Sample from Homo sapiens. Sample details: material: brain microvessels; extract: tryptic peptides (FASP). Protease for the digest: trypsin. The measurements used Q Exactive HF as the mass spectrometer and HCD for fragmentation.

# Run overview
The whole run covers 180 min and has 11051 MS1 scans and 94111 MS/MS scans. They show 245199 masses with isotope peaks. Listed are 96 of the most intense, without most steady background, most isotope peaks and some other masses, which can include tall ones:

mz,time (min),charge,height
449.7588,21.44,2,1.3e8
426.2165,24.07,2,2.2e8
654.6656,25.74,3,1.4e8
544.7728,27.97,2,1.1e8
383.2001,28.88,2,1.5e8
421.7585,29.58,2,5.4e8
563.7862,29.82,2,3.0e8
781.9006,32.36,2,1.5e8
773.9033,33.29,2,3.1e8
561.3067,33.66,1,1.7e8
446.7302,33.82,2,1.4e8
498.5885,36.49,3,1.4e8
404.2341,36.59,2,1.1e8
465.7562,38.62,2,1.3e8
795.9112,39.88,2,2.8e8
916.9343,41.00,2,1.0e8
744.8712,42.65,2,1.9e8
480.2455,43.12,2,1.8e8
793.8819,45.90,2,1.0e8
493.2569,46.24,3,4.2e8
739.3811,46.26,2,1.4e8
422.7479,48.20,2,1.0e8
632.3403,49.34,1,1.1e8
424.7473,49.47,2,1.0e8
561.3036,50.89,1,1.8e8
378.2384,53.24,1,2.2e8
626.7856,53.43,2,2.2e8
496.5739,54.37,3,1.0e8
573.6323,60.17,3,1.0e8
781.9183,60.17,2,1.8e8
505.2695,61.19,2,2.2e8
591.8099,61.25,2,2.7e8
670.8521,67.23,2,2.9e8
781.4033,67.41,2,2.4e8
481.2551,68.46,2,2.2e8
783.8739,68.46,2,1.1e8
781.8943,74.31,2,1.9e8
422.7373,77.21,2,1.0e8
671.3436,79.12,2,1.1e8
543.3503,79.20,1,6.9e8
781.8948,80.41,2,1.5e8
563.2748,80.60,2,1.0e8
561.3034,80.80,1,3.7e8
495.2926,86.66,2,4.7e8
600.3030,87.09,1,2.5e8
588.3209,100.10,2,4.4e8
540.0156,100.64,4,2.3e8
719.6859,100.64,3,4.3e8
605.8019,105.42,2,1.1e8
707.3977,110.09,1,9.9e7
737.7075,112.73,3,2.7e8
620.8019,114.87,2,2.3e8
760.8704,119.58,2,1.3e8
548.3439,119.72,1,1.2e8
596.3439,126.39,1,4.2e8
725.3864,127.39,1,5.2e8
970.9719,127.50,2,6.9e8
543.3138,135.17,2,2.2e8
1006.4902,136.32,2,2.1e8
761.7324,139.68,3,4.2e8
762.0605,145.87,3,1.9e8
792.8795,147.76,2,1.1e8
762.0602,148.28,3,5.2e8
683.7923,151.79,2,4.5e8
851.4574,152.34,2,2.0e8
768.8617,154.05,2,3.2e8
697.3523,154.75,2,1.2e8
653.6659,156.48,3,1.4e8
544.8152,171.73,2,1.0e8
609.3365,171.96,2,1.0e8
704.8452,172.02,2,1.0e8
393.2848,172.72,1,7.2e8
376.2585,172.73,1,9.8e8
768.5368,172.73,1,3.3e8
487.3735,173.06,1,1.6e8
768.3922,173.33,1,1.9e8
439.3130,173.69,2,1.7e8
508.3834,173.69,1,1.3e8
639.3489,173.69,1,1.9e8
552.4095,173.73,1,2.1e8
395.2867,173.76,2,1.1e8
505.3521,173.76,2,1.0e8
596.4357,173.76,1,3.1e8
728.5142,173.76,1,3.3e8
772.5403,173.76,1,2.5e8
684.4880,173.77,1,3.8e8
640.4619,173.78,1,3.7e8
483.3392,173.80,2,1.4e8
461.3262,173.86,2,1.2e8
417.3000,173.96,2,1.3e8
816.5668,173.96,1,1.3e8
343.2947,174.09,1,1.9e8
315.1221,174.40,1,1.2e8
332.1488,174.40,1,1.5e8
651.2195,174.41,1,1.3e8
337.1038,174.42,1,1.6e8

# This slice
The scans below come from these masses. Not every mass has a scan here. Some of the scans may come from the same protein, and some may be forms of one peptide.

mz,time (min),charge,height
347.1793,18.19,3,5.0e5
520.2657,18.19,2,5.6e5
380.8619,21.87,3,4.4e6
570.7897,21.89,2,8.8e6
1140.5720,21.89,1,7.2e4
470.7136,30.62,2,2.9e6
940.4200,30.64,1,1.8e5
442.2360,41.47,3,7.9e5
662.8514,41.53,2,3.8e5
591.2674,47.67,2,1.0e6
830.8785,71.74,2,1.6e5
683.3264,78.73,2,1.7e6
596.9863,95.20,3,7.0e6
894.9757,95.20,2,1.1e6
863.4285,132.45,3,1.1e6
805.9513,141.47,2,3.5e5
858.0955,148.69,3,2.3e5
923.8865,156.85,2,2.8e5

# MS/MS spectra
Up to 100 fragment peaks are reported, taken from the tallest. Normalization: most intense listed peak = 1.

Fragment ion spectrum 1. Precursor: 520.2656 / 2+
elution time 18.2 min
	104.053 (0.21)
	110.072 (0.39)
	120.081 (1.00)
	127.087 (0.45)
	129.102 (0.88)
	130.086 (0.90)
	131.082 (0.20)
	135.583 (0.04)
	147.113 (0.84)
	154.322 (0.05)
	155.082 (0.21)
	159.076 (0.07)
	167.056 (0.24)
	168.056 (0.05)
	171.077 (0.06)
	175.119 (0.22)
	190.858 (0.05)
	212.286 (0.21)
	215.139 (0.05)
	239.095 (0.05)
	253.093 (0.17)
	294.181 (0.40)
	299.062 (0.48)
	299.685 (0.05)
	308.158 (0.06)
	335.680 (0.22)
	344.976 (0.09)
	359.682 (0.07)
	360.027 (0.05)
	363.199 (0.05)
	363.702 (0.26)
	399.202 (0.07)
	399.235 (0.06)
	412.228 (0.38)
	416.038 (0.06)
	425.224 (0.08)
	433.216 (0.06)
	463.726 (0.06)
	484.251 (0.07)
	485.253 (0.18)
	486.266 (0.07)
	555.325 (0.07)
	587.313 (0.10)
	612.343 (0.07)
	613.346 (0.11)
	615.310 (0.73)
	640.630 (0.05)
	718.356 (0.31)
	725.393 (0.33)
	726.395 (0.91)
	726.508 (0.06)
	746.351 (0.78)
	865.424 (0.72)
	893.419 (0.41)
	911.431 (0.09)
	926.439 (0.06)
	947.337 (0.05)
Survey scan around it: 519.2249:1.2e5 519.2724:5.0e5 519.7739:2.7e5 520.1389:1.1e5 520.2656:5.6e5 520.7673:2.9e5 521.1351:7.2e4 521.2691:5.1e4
Marked peaks:
147.11 → y1
294.18 → y2
425.22 → y3
399.20 → y6++
926.44 → y7
463.73 → y7++
399.24 → b3
486.27 → b4
615.31 → b5
308.16 → b5++
746.35 → b6
893.42 → b7
129.10 → y1-H2O
130.09 → y1-NH3
215.14 → a2
587.31 → a5
718.36 → a6
865.42 → a7
104.05 → immonium M
120.08 → immonium F
Best match: IERSEMFK
Estimated probability: 0.99
Protein: Collagen alpha-1(IV) chain (COL4A1, P02462)

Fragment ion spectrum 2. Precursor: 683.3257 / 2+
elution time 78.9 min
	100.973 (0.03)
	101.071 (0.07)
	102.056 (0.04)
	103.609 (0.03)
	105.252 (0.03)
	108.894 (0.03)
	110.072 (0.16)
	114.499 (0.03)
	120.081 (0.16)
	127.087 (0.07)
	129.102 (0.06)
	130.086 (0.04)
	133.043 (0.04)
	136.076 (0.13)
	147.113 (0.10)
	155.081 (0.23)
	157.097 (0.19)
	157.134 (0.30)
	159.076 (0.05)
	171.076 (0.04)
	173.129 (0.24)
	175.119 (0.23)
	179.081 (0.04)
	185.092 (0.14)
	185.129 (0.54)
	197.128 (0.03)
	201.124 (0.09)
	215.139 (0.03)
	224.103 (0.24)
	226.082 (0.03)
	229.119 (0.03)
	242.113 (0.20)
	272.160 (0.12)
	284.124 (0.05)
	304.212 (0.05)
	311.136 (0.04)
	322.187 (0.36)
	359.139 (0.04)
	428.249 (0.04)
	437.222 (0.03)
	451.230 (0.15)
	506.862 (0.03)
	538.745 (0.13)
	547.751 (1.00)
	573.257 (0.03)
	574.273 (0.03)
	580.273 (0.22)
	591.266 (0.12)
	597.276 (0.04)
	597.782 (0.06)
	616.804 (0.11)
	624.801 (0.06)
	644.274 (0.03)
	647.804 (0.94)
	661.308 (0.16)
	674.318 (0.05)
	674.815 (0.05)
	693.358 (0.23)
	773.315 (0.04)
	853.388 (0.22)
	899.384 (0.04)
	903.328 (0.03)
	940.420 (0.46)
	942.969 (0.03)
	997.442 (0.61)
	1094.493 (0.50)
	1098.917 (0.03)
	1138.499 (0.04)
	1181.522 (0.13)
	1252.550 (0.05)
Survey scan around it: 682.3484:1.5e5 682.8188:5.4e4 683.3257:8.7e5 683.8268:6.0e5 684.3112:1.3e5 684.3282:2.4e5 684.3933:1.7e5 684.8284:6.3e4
Marked peaks:
175.12 → y1
322.19 → y2
451.23 → y3
580.27 → y4
693.36 → y5
853.39 → y6
940.42 → y7
997.44 → y8
1094.49 → y9
547.75 → y9++
1181.52 → y10
591.27 → y10++
185.13 → b2
272.16 → b3
538.75 → y9-H2O++
157.13 → a2
674.32 → p-H2O++
674.82 → p-NH3++
127.09 → int PG-CO
155.08 → int PG
157.10 → int SP-CO
159.08 → int AS
185.09 → int SP
224.10 → int SPG-H2O
242.11 → int SPG
644.27 → int PGSC(cam)LE
102.06 → immonium E
120.08 → immonium F
133.04 → immonium C(cam)
Best match: LASPGSC(cam)LEEFR
Estimated probability: 0.99
Protein: Collagen alpha-1(IV) chain (COL4A1, P02462) (or a close relative)

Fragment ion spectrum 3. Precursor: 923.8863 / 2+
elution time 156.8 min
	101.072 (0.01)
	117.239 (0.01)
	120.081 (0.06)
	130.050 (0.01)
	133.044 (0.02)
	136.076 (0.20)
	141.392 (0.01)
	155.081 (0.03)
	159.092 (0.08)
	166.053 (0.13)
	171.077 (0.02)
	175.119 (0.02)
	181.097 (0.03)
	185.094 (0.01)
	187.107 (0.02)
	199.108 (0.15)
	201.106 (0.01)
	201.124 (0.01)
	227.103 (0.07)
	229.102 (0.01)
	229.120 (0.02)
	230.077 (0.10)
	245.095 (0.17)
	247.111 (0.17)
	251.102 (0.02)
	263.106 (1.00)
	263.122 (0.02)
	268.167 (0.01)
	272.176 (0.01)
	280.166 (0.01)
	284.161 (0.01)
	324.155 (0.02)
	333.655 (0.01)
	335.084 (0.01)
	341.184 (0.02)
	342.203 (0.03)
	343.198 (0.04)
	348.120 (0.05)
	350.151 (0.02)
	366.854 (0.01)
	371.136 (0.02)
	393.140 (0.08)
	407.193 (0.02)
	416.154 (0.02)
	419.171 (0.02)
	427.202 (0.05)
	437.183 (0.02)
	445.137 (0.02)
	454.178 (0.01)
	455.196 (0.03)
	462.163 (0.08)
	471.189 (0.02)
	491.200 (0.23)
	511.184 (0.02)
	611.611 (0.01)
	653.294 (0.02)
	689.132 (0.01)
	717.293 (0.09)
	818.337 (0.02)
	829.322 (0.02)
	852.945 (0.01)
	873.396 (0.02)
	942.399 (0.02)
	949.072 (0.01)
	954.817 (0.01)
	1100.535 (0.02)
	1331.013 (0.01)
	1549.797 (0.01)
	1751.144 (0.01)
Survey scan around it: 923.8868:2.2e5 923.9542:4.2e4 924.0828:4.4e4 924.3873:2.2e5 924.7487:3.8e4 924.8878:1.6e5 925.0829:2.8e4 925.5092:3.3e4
Marked peaks:
166.05 → y1
263.11 → y2
491.20 → y4
717.29 → y6
818.34 → y7
230.08 → b2
393.14 → b3
829.32 → b6
942.40 → b7
199.11 → y2-CH4SO
245.10 → y2-H2O
427.20 → y4-CH4SO
653.29 → y6-CH4SO
462.16 → b4-H2O
201.11 → int PM-CO
201.12 → int LS
227.10 → int PE
229.10 → int PM
251.10 → int YS
324.16 → int PEP
350.15 → int YW
419.17 → int SYW-H2O
437.18 → int SYW
455.20 → int PEPM
136.08 → immonium Y
159.09 → immonium W
Best match: NDYSYWLSTPEPMPM(ox)
Estimated probability: 0.45
Other contenders: NDYSYWLSTPEPMP(ox)M (0.35); NDYSYWLSTPEPM(ox)PM (0.10); NDYSYWLSTPEP(ox)MPM (0.05)
Positional isomers that this scan does not fully resolve.
Protein: Collagen alpha-1(IV) chain (COL4A1, P02462) (or a close relative)

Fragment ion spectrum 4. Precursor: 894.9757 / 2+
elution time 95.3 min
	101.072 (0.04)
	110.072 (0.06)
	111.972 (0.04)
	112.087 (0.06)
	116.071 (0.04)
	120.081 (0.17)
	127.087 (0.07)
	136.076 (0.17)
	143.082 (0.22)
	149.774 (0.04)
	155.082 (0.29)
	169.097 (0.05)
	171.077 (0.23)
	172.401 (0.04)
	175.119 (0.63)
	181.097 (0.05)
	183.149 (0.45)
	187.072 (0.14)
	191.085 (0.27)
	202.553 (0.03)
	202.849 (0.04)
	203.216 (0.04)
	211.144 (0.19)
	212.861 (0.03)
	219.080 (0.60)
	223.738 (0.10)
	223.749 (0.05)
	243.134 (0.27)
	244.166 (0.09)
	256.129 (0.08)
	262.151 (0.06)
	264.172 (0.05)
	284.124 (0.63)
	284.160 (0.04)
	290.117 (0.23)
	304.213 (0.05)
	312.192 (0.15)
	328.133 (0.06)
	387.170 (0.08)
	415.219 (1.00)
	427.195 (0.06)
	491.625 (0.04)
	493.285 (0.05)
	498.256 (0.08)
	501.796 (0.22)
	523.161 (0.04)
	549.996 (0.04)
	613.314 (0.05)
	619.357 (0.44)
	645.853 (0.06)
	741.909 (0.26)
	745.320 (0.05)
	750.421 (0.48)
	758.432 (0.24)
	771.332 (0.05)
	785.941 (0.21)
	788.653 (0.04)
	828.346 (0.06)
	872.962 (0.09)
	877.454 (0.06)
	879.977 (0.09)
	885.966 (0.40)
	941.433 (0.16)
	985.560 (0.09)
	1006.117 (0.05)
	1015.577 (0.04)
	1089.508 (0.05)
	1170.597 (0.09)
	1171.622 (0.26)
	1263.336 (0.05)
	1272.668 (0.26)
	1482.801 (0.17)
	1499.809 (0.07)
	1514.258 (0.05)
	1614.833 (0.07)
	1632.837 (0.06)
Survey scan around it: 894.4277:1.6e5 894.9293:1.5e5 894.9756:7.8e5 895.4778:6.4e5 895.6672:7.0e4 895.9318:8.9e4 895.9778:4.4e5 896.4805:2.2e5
Marked peaks:
175.12 → y1
262.15 → y2
619.36 → y5
501.80 → y8++
750.42 → y13++
785.94 → y14++
219.08 → b2
290.12 → b3
387.17 → b4
1170.60 → b11
1614.83 → b15
758.43 → y6-NH3
985.56 → y8-NH3
493.29 → y8-NH3++
1171.62 → y10-NH3
1272.67 → y11-NH3
1482.80 → y13-NH3
741.91 → y13-NH3++
191.09 → a2
885.97 → p-H2O++
169.10 → int AP
183.15 → int PI-CO
187.07 → int GE
211.14 → int PI
312.19 → int PIT
498.26 → int PITGE
112.09 → immonium R-NH3
120.08 → immonium F
Best match: SMAPITGENIRPFISR
Estimated probability: 0.90
Protein: Collagen alpha-1(IV) chain (COL4A1, P02462)

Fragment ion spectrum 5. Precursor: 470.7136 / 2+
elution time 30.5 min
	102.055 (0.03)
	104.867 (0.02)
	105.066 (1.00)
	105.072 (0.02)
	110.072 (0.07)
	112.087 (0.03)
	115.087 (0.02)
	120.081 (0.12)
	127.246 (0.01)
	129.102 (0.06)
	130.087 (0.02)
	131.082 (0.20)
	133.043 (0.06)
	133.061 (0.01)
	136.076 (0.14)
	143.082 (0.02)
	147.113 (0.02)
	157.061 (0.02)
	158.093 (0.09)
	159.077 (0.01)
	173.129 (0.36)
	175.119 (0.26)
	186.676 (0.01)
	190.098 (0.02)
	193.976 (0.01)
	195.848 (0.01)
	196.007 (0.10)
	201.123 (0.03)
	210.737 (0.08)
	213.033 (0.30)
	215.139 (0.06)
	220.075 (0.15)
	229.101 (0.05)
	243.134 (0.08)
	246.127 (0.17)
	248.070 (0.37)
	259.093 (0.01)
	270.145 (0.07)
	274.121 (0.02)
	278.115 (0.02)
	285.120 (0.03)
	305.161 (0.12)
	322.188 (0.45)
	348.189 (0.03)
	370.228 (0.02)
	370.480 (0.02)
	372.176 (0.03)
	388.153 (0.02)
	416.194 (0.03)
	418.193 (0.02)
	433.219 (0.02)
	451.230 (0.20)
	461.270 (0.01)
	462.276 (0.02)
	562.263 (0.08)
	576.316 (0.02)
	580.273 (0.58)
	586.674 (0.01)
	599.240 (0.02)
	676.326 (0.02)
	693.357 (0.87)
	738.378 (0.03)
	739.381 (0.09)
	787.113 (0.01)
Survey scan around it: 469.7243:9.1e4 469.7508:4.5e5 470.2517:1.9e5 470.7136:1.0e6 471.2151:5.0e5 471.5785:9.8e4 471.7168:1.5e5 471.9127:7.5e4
Relative to scan 2, the neutral mass is about 425.22 Da lighter. Recurring here: scan 2's y1, y2, y3, y4 and y5.
Marked peaks:
175.12 → y1
322.19 → y2
451.23 → y3
580.27 → y4
693.36 → y5
248.07 → b2
158.09 → y1-NH3
305.16 → y2-NH3
433.22 → y3-H2O
562.26 → y4-H2O
676.33 → y5-NH3
418.19 → y6-H2O++
220.08 → a2
215.14 → int LE-CO
243.13 → int LE
246.13 → int C(cam)L-CO
259.09 → int EE
274.12 → int C(cam)L
372.18 → int LEE
102.06 → immonium E
112.09 → immonium R-NH3
120.08 → immonium F
133.04 → immonium C(cam)
Best match: SC(cam)LEEFR
Estimated probability: 0.99
Protein: Collagen alpha-1(IV) chain (COL4A1, P02462) (or a close relative)

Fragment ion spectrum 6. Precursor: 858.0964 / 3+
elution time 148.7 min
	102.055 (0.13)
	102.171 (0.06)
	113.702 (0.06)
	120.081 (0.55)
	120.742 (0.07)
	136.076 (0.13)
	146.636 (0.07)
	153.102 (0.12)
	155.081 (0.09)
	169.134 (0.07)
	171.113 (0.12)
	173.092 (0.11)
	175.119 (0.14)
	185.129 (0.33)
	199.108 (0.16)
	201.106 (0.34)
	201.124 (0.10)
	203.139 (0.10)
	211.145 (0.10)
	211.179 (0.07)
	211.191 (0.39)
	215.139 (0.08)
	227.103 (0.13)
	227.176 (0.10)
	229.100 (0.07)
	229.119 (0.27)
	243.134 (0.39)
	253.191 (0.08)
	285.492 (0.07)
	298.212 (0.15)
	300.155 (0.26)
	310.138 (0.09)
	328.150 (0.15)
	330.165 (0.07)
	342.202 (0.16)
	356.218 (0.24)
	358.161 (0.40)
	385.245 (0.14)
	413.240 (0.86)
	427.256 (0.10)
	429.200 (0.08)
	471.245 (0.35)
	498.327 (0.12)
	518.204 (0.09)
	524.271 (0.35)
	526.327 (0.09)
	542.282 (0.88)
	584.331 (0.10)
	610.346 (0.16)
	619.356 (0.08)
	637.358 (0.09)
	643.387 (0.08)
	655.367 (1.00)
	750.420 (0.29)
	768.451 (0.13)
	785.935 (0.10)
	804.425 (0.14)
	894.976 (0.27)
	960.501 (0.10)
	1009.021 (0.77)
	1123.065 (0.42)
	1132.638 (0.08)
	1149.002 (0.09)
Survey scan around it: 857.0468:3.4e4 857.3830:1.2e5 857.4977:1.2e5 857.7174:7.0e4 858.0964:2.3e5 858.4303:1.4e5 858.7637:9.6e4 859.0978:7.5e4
Compared with scan 4, this peptide measures about 783.33 Da heavier. Shared peaks include that scan's y1, y5, y13++ and y14++.
Marked peaks:
175.12 → y1
619.36 → y5
750.42 → y13++
785.94 → y14++
894.98 → y16++
960.50 → y17++
1009.02 → y18++
1123.07 → y20++
199.11 → b2
328.15 → b3
310.14 → b3-H2O
171.11 → a2
300.16 → a3
102.06 → immonium E
120.08 → immonium F
Best match: TPEPMPMSMAPITGENIRPFISR
Estimated probability: 0.90
Protein: Collagen alpha-1(IV) chain (COL4A1, P02462)

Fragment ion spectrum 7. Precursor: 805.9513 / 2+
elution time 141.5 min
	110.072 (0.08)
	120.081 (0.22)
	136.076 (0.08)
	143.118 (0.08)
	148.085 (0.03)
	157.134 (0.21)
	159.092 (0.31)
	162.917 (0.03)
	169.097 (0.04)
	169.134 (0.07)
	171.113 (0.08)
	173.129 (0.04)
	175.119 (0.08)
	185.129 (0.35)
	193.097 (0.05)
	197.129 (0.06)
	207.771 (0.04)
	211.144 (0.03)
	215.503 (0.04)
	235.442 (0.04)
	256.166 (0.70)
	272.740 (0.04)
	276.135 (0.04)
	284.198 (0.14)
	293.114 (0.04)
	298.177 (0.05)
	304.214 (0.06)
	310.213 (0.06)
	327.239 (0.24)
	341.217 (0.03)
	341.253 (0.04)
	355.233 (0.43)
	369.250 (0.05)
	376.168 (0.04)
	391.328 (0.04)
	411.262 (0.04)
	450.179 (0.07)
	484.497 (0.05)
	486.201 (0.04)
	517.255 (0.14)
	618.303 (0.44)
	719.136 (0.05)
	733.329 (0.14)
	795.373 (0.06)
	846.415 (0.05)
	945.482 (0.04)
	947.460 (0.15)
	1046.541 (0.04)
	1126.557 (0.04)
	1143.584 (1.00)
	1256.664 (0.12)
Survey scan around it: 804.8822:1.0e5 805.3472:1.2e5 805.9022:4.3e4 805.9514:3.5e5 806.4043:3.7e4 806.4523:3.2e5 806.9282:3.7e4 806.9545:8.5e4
Marked peaks:
175.12 → y1
517.26 → y4
618.30 → y5
733.33 → y6
846.42 → y7
947.46 → y8
1143.58 → y10
1256.66 → y11
185.13 → b2
256.17 → b3
355.23 → b4
1126.56 → y10-NH3
157.13 → a2
327.24 → a4
143.12 → int AV-CO
169.13 → int PV-CO
171.11 → int AV
197.13 → int PV
211.14 → int LP
284.20 → int IAV
298.18 → int PVT
310.21 → int VLP
411.26 → int LPVT
Best match: AIAVLPVTLDTPMNR
Estimated probability: 0.99
Protein: Dihydropteridine reductase (QDPR, P09417)

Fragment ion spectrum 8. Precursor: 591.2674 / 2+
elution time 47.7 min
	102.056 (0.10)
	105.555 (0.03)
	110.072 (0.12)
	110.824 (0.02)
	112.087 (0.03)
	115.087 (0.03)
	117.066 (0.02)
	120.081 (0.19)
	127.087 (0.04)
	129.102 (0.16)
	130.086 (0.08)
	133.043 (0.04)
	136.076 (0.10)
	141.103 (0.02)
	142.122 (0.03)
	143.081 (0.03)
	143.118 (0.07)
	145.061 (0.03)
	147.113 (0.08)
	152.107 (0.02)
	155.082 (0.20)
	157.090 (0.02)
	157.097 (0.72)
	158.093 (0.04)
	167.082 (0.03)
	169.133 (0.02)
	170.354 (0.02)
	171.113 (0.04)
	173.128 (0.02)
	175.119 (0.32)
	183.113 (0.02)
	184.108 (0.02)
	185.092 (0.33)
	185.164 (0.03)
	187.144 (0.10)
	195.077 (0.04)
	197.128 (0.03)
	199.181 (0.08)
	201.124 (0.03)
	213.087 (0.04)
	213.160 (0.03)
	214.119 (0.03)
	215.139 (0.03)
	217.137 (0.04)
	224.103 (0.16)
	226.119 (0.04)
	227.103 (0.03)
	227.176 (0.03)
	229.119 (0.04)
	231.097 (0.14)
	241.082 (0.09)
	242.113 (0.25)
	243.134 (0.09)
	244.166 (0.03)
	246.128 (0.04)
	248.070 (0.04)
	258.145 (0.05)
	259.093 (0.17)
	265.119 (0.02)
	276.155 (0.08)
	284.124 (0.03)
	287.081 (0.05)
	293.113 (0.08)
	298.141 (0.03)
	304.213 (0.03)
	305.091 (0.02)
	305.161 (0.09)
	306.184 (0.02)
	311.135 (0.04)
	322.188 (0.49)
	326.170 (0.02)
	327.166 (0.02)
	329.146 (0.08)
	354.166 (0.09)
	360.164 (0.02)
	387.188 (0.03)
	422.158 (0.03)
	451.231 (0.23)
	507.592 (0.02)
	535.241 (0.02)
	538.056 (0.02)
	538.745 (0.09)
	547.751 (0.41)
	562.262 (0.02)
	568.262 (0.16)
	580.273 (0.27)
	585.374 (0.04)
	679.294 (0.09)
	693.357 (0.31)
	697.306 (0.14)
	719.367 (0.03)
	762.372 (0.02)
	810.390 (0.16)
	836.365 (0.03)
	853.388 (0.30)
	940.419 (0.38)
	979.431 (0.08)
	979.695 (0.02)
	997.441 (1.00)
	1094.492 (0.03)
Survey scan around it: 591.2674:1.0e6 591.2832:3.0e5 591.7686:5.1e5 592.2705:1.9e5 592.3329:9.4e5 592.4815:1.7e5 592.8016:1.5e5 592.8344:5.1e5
Against scan 2, the neutral mass is about 184.12 Da lighter. The peaks in common include that scan's y3, y4, y5, y6, y7, y8, y9 and y9++.
Marked peaks:
175.12 → y1
322.19 → y2
451.23 → y3
580.27 → y4
693.36 → y5
853.39 → y6
940.42 → y7
997.44 → y8
1094.49 → y9
547.75 → y9++
185.09 → b2
242.11 → b3
329.15 → b4
158.09 → y1-NH3
305.16 → y2-NH3
562.26 → y4-H2O
836.37 → y6-NH3
979.43 → y8-H2O
538.75 → y9-H2O++
167.08 → b2-H2O
224.10 → b3-H2O
311.14 → b4-H2O
157.10 → a2
214.12 → a3
117.07 → int GS-CO
127.09 → int PG-CO
145.06 → int GS
155.08 → int PG
215.14 → int LE-CO
231.10 → int EE-CO
241.08 → int EE-H2O
243.13 → int LE
248.07 → int SC(cam)
259.09 → int EE
287.08 → int GSC(cam)-H2O
305.09 → int GSC(cam)
102.06 → immonium E
112.09 → immonium R-NH3
120.08 → immonium F
133.04 → immonium C(cam)
Best match: SPGSC(cam)LEEFR
Estimated probability: 0.99
Protein: Collagen alpha-1(IV) chain (COL4A1, P02462) (or a close relative)

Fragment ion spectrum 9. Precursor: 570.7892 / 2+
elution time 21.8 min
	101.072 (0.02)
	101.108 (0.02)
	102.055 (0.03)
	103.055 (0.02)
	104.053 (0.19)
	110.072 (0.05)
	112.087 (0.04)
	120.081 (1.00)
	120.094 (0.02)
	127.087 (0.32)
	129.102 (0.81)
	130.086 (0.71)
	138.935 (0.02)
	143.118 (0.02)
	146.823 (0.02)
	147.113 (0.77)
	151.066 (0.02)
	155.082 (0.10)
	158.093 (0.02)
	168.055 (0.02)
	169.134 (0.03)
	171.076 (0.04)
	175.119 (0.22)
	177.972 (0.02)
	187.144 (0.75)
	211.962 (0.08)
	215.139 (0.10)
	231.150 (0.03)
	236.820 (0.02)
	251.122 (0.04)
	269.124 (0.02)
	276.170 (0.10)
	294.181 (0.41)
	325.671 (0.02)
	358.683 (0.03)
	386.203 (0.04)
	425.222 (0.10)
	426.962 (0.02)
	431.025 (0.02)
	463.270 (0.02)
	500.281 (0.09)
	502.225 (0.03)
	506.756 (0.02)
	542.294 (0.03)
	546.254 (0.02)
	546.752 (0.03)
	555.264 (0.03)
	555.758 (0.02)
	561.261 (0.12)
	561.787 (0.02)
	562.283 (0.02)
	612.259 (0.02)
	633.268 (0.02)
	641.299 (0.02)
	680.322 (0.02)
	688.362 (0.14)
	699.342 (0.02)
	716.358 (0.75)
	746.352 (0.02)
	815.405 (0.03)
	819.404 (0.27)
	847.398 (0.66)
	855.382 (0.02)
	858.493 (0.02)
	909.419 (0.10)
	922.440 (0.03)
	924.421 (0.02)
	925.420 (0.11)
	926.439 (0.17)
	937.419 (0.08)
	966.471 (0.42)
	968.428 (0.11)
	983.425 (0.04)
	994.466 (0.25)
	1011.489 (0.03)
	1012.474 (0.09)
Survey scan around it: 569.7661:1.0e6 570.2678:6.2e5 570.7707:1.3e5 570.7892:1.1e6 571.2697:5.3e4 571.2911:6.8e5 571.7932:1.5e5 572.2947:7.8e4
Against scan 1, this peptide measures about 101.05 Da heavier. Shared peaks include that scan's y1, y2, y3 and y7. Shifted by that mass, divided by the ion's charge: that scan's b3 to 500.28 (b4 here), b5 to 716.36 (b6 here), b5++ to 358.68 (b6++ here), b6 to 847.40 (b7 here), b7 to 994.47 (b8 here).
Marked peaks:
147.11 → y1
294.18 → y2
425.22 → y3
641.30 → y5
926.44 → y7
215.14 → b2
500.28 → b4
716.36 → b6
358.68 → b6++
847.40 → b7
994.47 → b8
129.10 → y1-H2O
130.09 → y1-NH3
276.17 → y2-H2O
269.12 → y4-NH3++
909.42 → y7-NH3
187.14 → a2
688.36 → a6
819.40 → a7
966.47 → a8
561.79 → p-H2O++
502.23 → int ERSE
101.11 → immonium K
102.06 → immonium E
104.05 → immonium M
112.09 → immonium R-NH3
120.08 → immonium F
Best match: TIERSEMFK
Estimated probability: 0.98
Protein: Collagen alpha-1(IV) chain (COL4A1, P02462)

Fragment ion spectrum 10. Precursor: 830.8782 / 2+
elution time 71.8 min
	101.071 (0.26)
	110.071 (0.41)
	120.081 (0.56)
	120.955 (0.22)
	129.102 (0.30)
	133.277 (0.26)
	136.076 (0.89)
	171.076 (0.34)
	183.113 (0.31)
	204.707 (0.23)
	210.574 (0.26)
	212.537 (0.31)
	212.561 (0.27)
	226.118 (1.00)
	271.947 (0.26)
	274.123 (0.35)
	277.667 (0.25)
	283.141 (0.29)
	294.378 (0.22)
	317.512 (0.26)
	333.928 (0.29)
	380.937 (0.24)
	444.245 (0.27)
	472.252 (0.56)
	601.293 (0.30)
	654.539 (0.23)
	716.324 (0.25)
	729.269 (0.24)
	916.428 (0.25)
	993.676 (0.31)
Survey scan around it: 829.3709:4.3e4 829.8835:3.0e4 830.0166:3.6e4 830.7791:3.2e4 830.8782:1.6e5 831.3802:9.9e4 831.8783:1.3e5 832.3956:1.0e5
Marked peaks:
472.25 → y4
601.29 → y5
716.32 → y6
916.43 → y8
274.12 → b2
Best match: LC(cam)ENLDSLDEPEAR
Estimated probability: 0.90
Protein: AP-1 complex subunit beta-1 (AP1B1, Q10567)

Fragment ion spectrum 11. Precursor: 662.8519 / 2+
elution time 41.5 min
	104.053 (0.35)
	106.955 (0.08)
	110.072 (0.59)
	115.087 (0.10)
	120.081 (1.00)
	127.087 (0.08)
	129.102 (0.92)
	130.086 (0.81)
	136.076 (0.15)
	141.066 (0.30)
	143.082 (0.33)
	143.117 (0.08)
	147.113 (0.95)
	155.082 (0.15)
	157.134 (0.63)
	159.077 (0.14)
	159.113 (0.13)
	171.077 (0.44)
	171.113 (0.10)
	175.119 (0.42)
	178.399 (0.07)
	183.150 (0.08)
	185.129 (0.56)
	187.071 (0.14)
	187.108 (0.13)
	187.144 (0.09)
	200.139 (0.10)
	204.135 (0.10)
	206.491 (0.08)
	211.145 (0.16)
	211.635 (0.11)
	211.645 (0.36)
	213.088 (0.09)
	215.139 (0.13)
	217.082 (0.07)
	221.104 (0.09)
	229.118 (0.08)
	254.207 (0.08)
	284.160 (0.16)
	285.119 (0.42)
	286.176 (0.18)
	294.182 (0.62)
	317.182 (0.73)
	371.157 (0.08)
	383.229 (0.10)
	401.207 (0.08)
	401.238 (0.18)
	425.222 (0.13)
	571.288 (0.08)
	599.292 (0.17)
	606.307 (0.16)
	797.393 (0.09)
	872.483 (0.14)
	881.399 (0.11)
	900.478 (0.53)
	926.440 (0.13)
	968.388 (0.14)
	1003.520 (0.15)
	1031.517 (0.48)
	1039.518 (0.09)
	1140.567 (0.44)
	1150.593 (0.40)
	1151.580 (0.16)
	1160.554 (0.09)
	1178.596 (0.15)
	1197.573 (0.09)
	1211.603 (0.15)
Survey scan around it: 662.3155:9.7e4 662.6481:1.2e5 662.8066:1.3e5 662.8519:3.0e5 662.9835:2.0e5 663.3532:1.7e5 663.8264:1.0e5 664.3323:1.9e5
Against scan 9, this peptide measures about 184.13 Da heavier. The peaks in common include that scan's y1, y2, y3 and y7. Shifted by that mass: that scan's b6 to 900.48 (b8 here), b7 to 1031.52 (b9 here), b8 to 1178.60 (b10 here).
Marked peaks:
147.11 → y1
294.18 → y2
425.22 → y3
797.39 → y6
926.44 → y7
1039.52 → y8
1140.57 → y9
1211.60 → y10
606.31 → y10++
185.13 → b2
286.18 → b3
900.48 → b8
1031.52 → b9
1178.60 → b10
129.10 → y1-H2O
130.09 → y1-NH3
157.13 → a2
872.48 → a8
1003.52 → a9
1150.59 → a10
187.14 → int TI-CO
215.14 → int TI
217.08 → int SE
104.05 → immonium M
120.08 → immonium F
Best match: LATIERSEMFK
Estimated probability: 0.99
Protein: Collagen alpha-1(IV) chain (COL4A1, P02462)

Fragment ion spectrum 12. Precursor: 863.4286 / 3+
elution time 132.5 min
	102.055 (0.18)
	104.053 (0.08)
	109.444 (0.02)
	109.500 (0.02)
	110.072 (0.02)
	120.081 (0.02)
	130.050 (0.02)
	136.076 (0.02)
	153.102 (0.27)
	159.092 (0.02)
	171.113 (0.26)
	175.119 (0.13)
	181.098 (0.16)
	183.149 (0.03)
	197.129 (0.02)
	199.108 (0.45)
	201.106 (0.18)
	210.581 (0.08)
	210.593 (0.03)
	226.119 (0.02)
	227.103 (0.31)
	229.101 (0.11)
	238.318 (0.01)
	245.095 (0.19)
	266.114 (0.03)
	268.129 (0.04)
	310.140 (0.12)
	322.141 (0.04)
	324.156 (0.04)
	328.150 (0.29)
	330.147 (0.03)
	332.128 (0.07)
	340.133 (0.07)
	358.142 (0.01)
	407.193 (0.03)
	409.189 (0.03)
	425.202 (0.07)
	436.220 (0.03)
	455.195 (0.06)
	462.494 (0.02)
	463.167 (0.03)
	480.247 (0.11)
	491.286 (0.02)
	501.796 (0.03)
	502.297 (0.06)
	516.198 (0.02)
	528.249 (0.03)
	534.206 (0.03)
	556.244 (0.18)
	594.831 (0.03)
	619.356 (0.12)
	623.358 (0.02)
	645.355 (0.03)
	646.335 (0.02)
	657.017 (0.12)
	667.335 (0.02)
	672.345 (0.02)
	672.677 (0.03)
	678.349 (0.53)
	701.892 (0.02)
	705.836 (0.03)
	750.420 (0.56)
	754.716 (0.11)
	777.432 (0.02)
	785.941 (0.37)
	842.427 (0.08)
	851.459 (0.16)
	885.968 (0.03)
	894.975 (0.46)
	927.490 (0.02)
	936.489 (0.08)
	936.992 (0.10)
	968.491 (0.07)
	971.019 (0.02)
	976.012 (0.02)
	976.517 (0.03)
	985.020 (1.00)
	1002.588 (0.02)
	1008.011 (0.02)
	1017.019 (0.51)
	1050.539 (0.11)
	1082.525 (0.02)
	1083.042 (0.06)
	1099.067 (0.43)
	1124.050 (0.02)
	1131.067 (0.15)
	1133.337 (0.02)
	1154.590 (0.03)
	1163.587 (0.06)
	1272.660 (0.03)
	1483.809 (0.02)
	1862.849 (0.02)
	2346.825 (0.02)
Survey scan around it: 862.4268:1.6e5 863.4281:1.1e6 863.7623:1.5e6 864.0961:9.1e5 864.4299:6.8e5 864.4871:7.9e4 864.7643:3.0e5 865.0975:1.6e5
Compared with scan 6, this peptide measures about 16.00 Da heavier. Recurring here: scan 6's b2, b3, y1, y5, y13++, y14++ and y16++. Shifted by that mass, divided by the ion's charge: that scan's y17++ to 968.49, y18++ to 1017.02, y20++ to 1131.07.
Marked peaks:
175.12 → y1
619.36 → y5
1002.59 → y8
501.80 → y8++
594.83 → y10++
645.36 → y11++
701.89 → y12++
750.42 → y13++
785.94 → y14++
851.46 → y15++
894.98 → y16++
968.49 → y17++
1017.02 → y18++
1131.07 → y20++
199.11 → b2
328.15 → b3
425.20 → b4
556.24 → b5
1272.66 → y11-NH3
777.43 → y14-NH3++
885.97 → y16-H2O++
936.49 → y17-CH4SO++
985.02 → y18-CH4SO++
1008.01 → y18-H2O++
1099.07 → y20-CH4SO++
181.10 → b2-H2O
310.14 → b3-H2O
407.19 → b4-H2O
171.11 → a2
528.25 → a5
201.11 → int PM-CO
227.10 → int PE
229.10 → int PM
245.10 → int PM(ox)
324.16 → int PEP
332.13 → int PM(ox)S
340.13 → int EPM-H2O
358.14 → int EPM
455.20 → int PEPM
463.17 → int MPM(ox)S
534.21 → int PM(ox)SMA
102.06 → immonium E
104.05 → immonium M
120.08 → immonium F
936.99 → y17-CH4SO++ iso1
Best match: TPEPMPM(ox)SMAPITGENIRPFISR
Estimated probability: 0.95
Protein: Collagen alpha-1(IV) chain (COL4A1, P02462)

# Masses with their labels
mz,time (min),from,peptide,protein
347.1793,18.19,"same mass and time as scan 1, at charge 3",IERSEMFK,COL4A1
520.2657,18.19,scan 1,IERSEMFK,COL4A1
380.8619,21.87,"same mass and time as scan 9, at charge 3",TIERSEMFK,COL4A1
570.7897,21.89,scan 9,TIERSEMFK,COL4A1
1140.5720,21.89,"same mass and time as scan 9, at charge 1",TIERSEMFK,COL4A1
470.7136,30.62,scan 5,SC(cam)LEEFR,COL4A1 (or a close relative)
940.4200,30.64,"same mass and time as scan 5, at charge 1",SC(cam)LEEFR,COL4A1 (or a close relative)
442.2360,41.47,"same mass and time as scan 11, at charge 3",LATIERSEMFK,COL4A1
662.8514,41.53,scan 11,LATIERSEMFK,COL4A1
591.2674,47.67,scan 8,SPGSC(cam)LEEFR,COL4A1 (or a close relative)
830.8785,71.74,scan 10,LC(cam)ENLDSLDEPEAR,AP1B1
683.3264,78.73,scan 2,LASPGSC(cam)LEEFR,COL4A1 (or a close relative)
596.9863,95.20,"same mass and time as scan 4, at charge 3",SMAPITGENIRPFISR,COL4A1
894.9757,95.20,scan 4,SMAPITGENIRPFISR,COL4A1
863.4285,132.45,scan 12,TPEPMPM(ox)SMAPITGENIRPFISR,COL4A1
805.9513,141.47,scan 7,AIAVLPVTLDTPMNR,QDPR
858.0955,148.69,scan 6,TPEPMPMSMAPITGENIRPFISR,COL4A1
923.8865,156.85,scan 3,NDYSYWLSTPEPMPM(ox) (site uncertain),COL4A1 (or a close relative)

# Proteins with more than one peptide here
- Scans 1, 2, 3, 4, 5, 6, 8, 9, 11 and 12: 9 peptides of Collagen alpha-1(IV) chain (COL4A1, P02462). These scans cover residues 1517-1547, 1598-1609 and 1633-1643 of its 1669 residues. 4 of the peptides could also come from a close relative.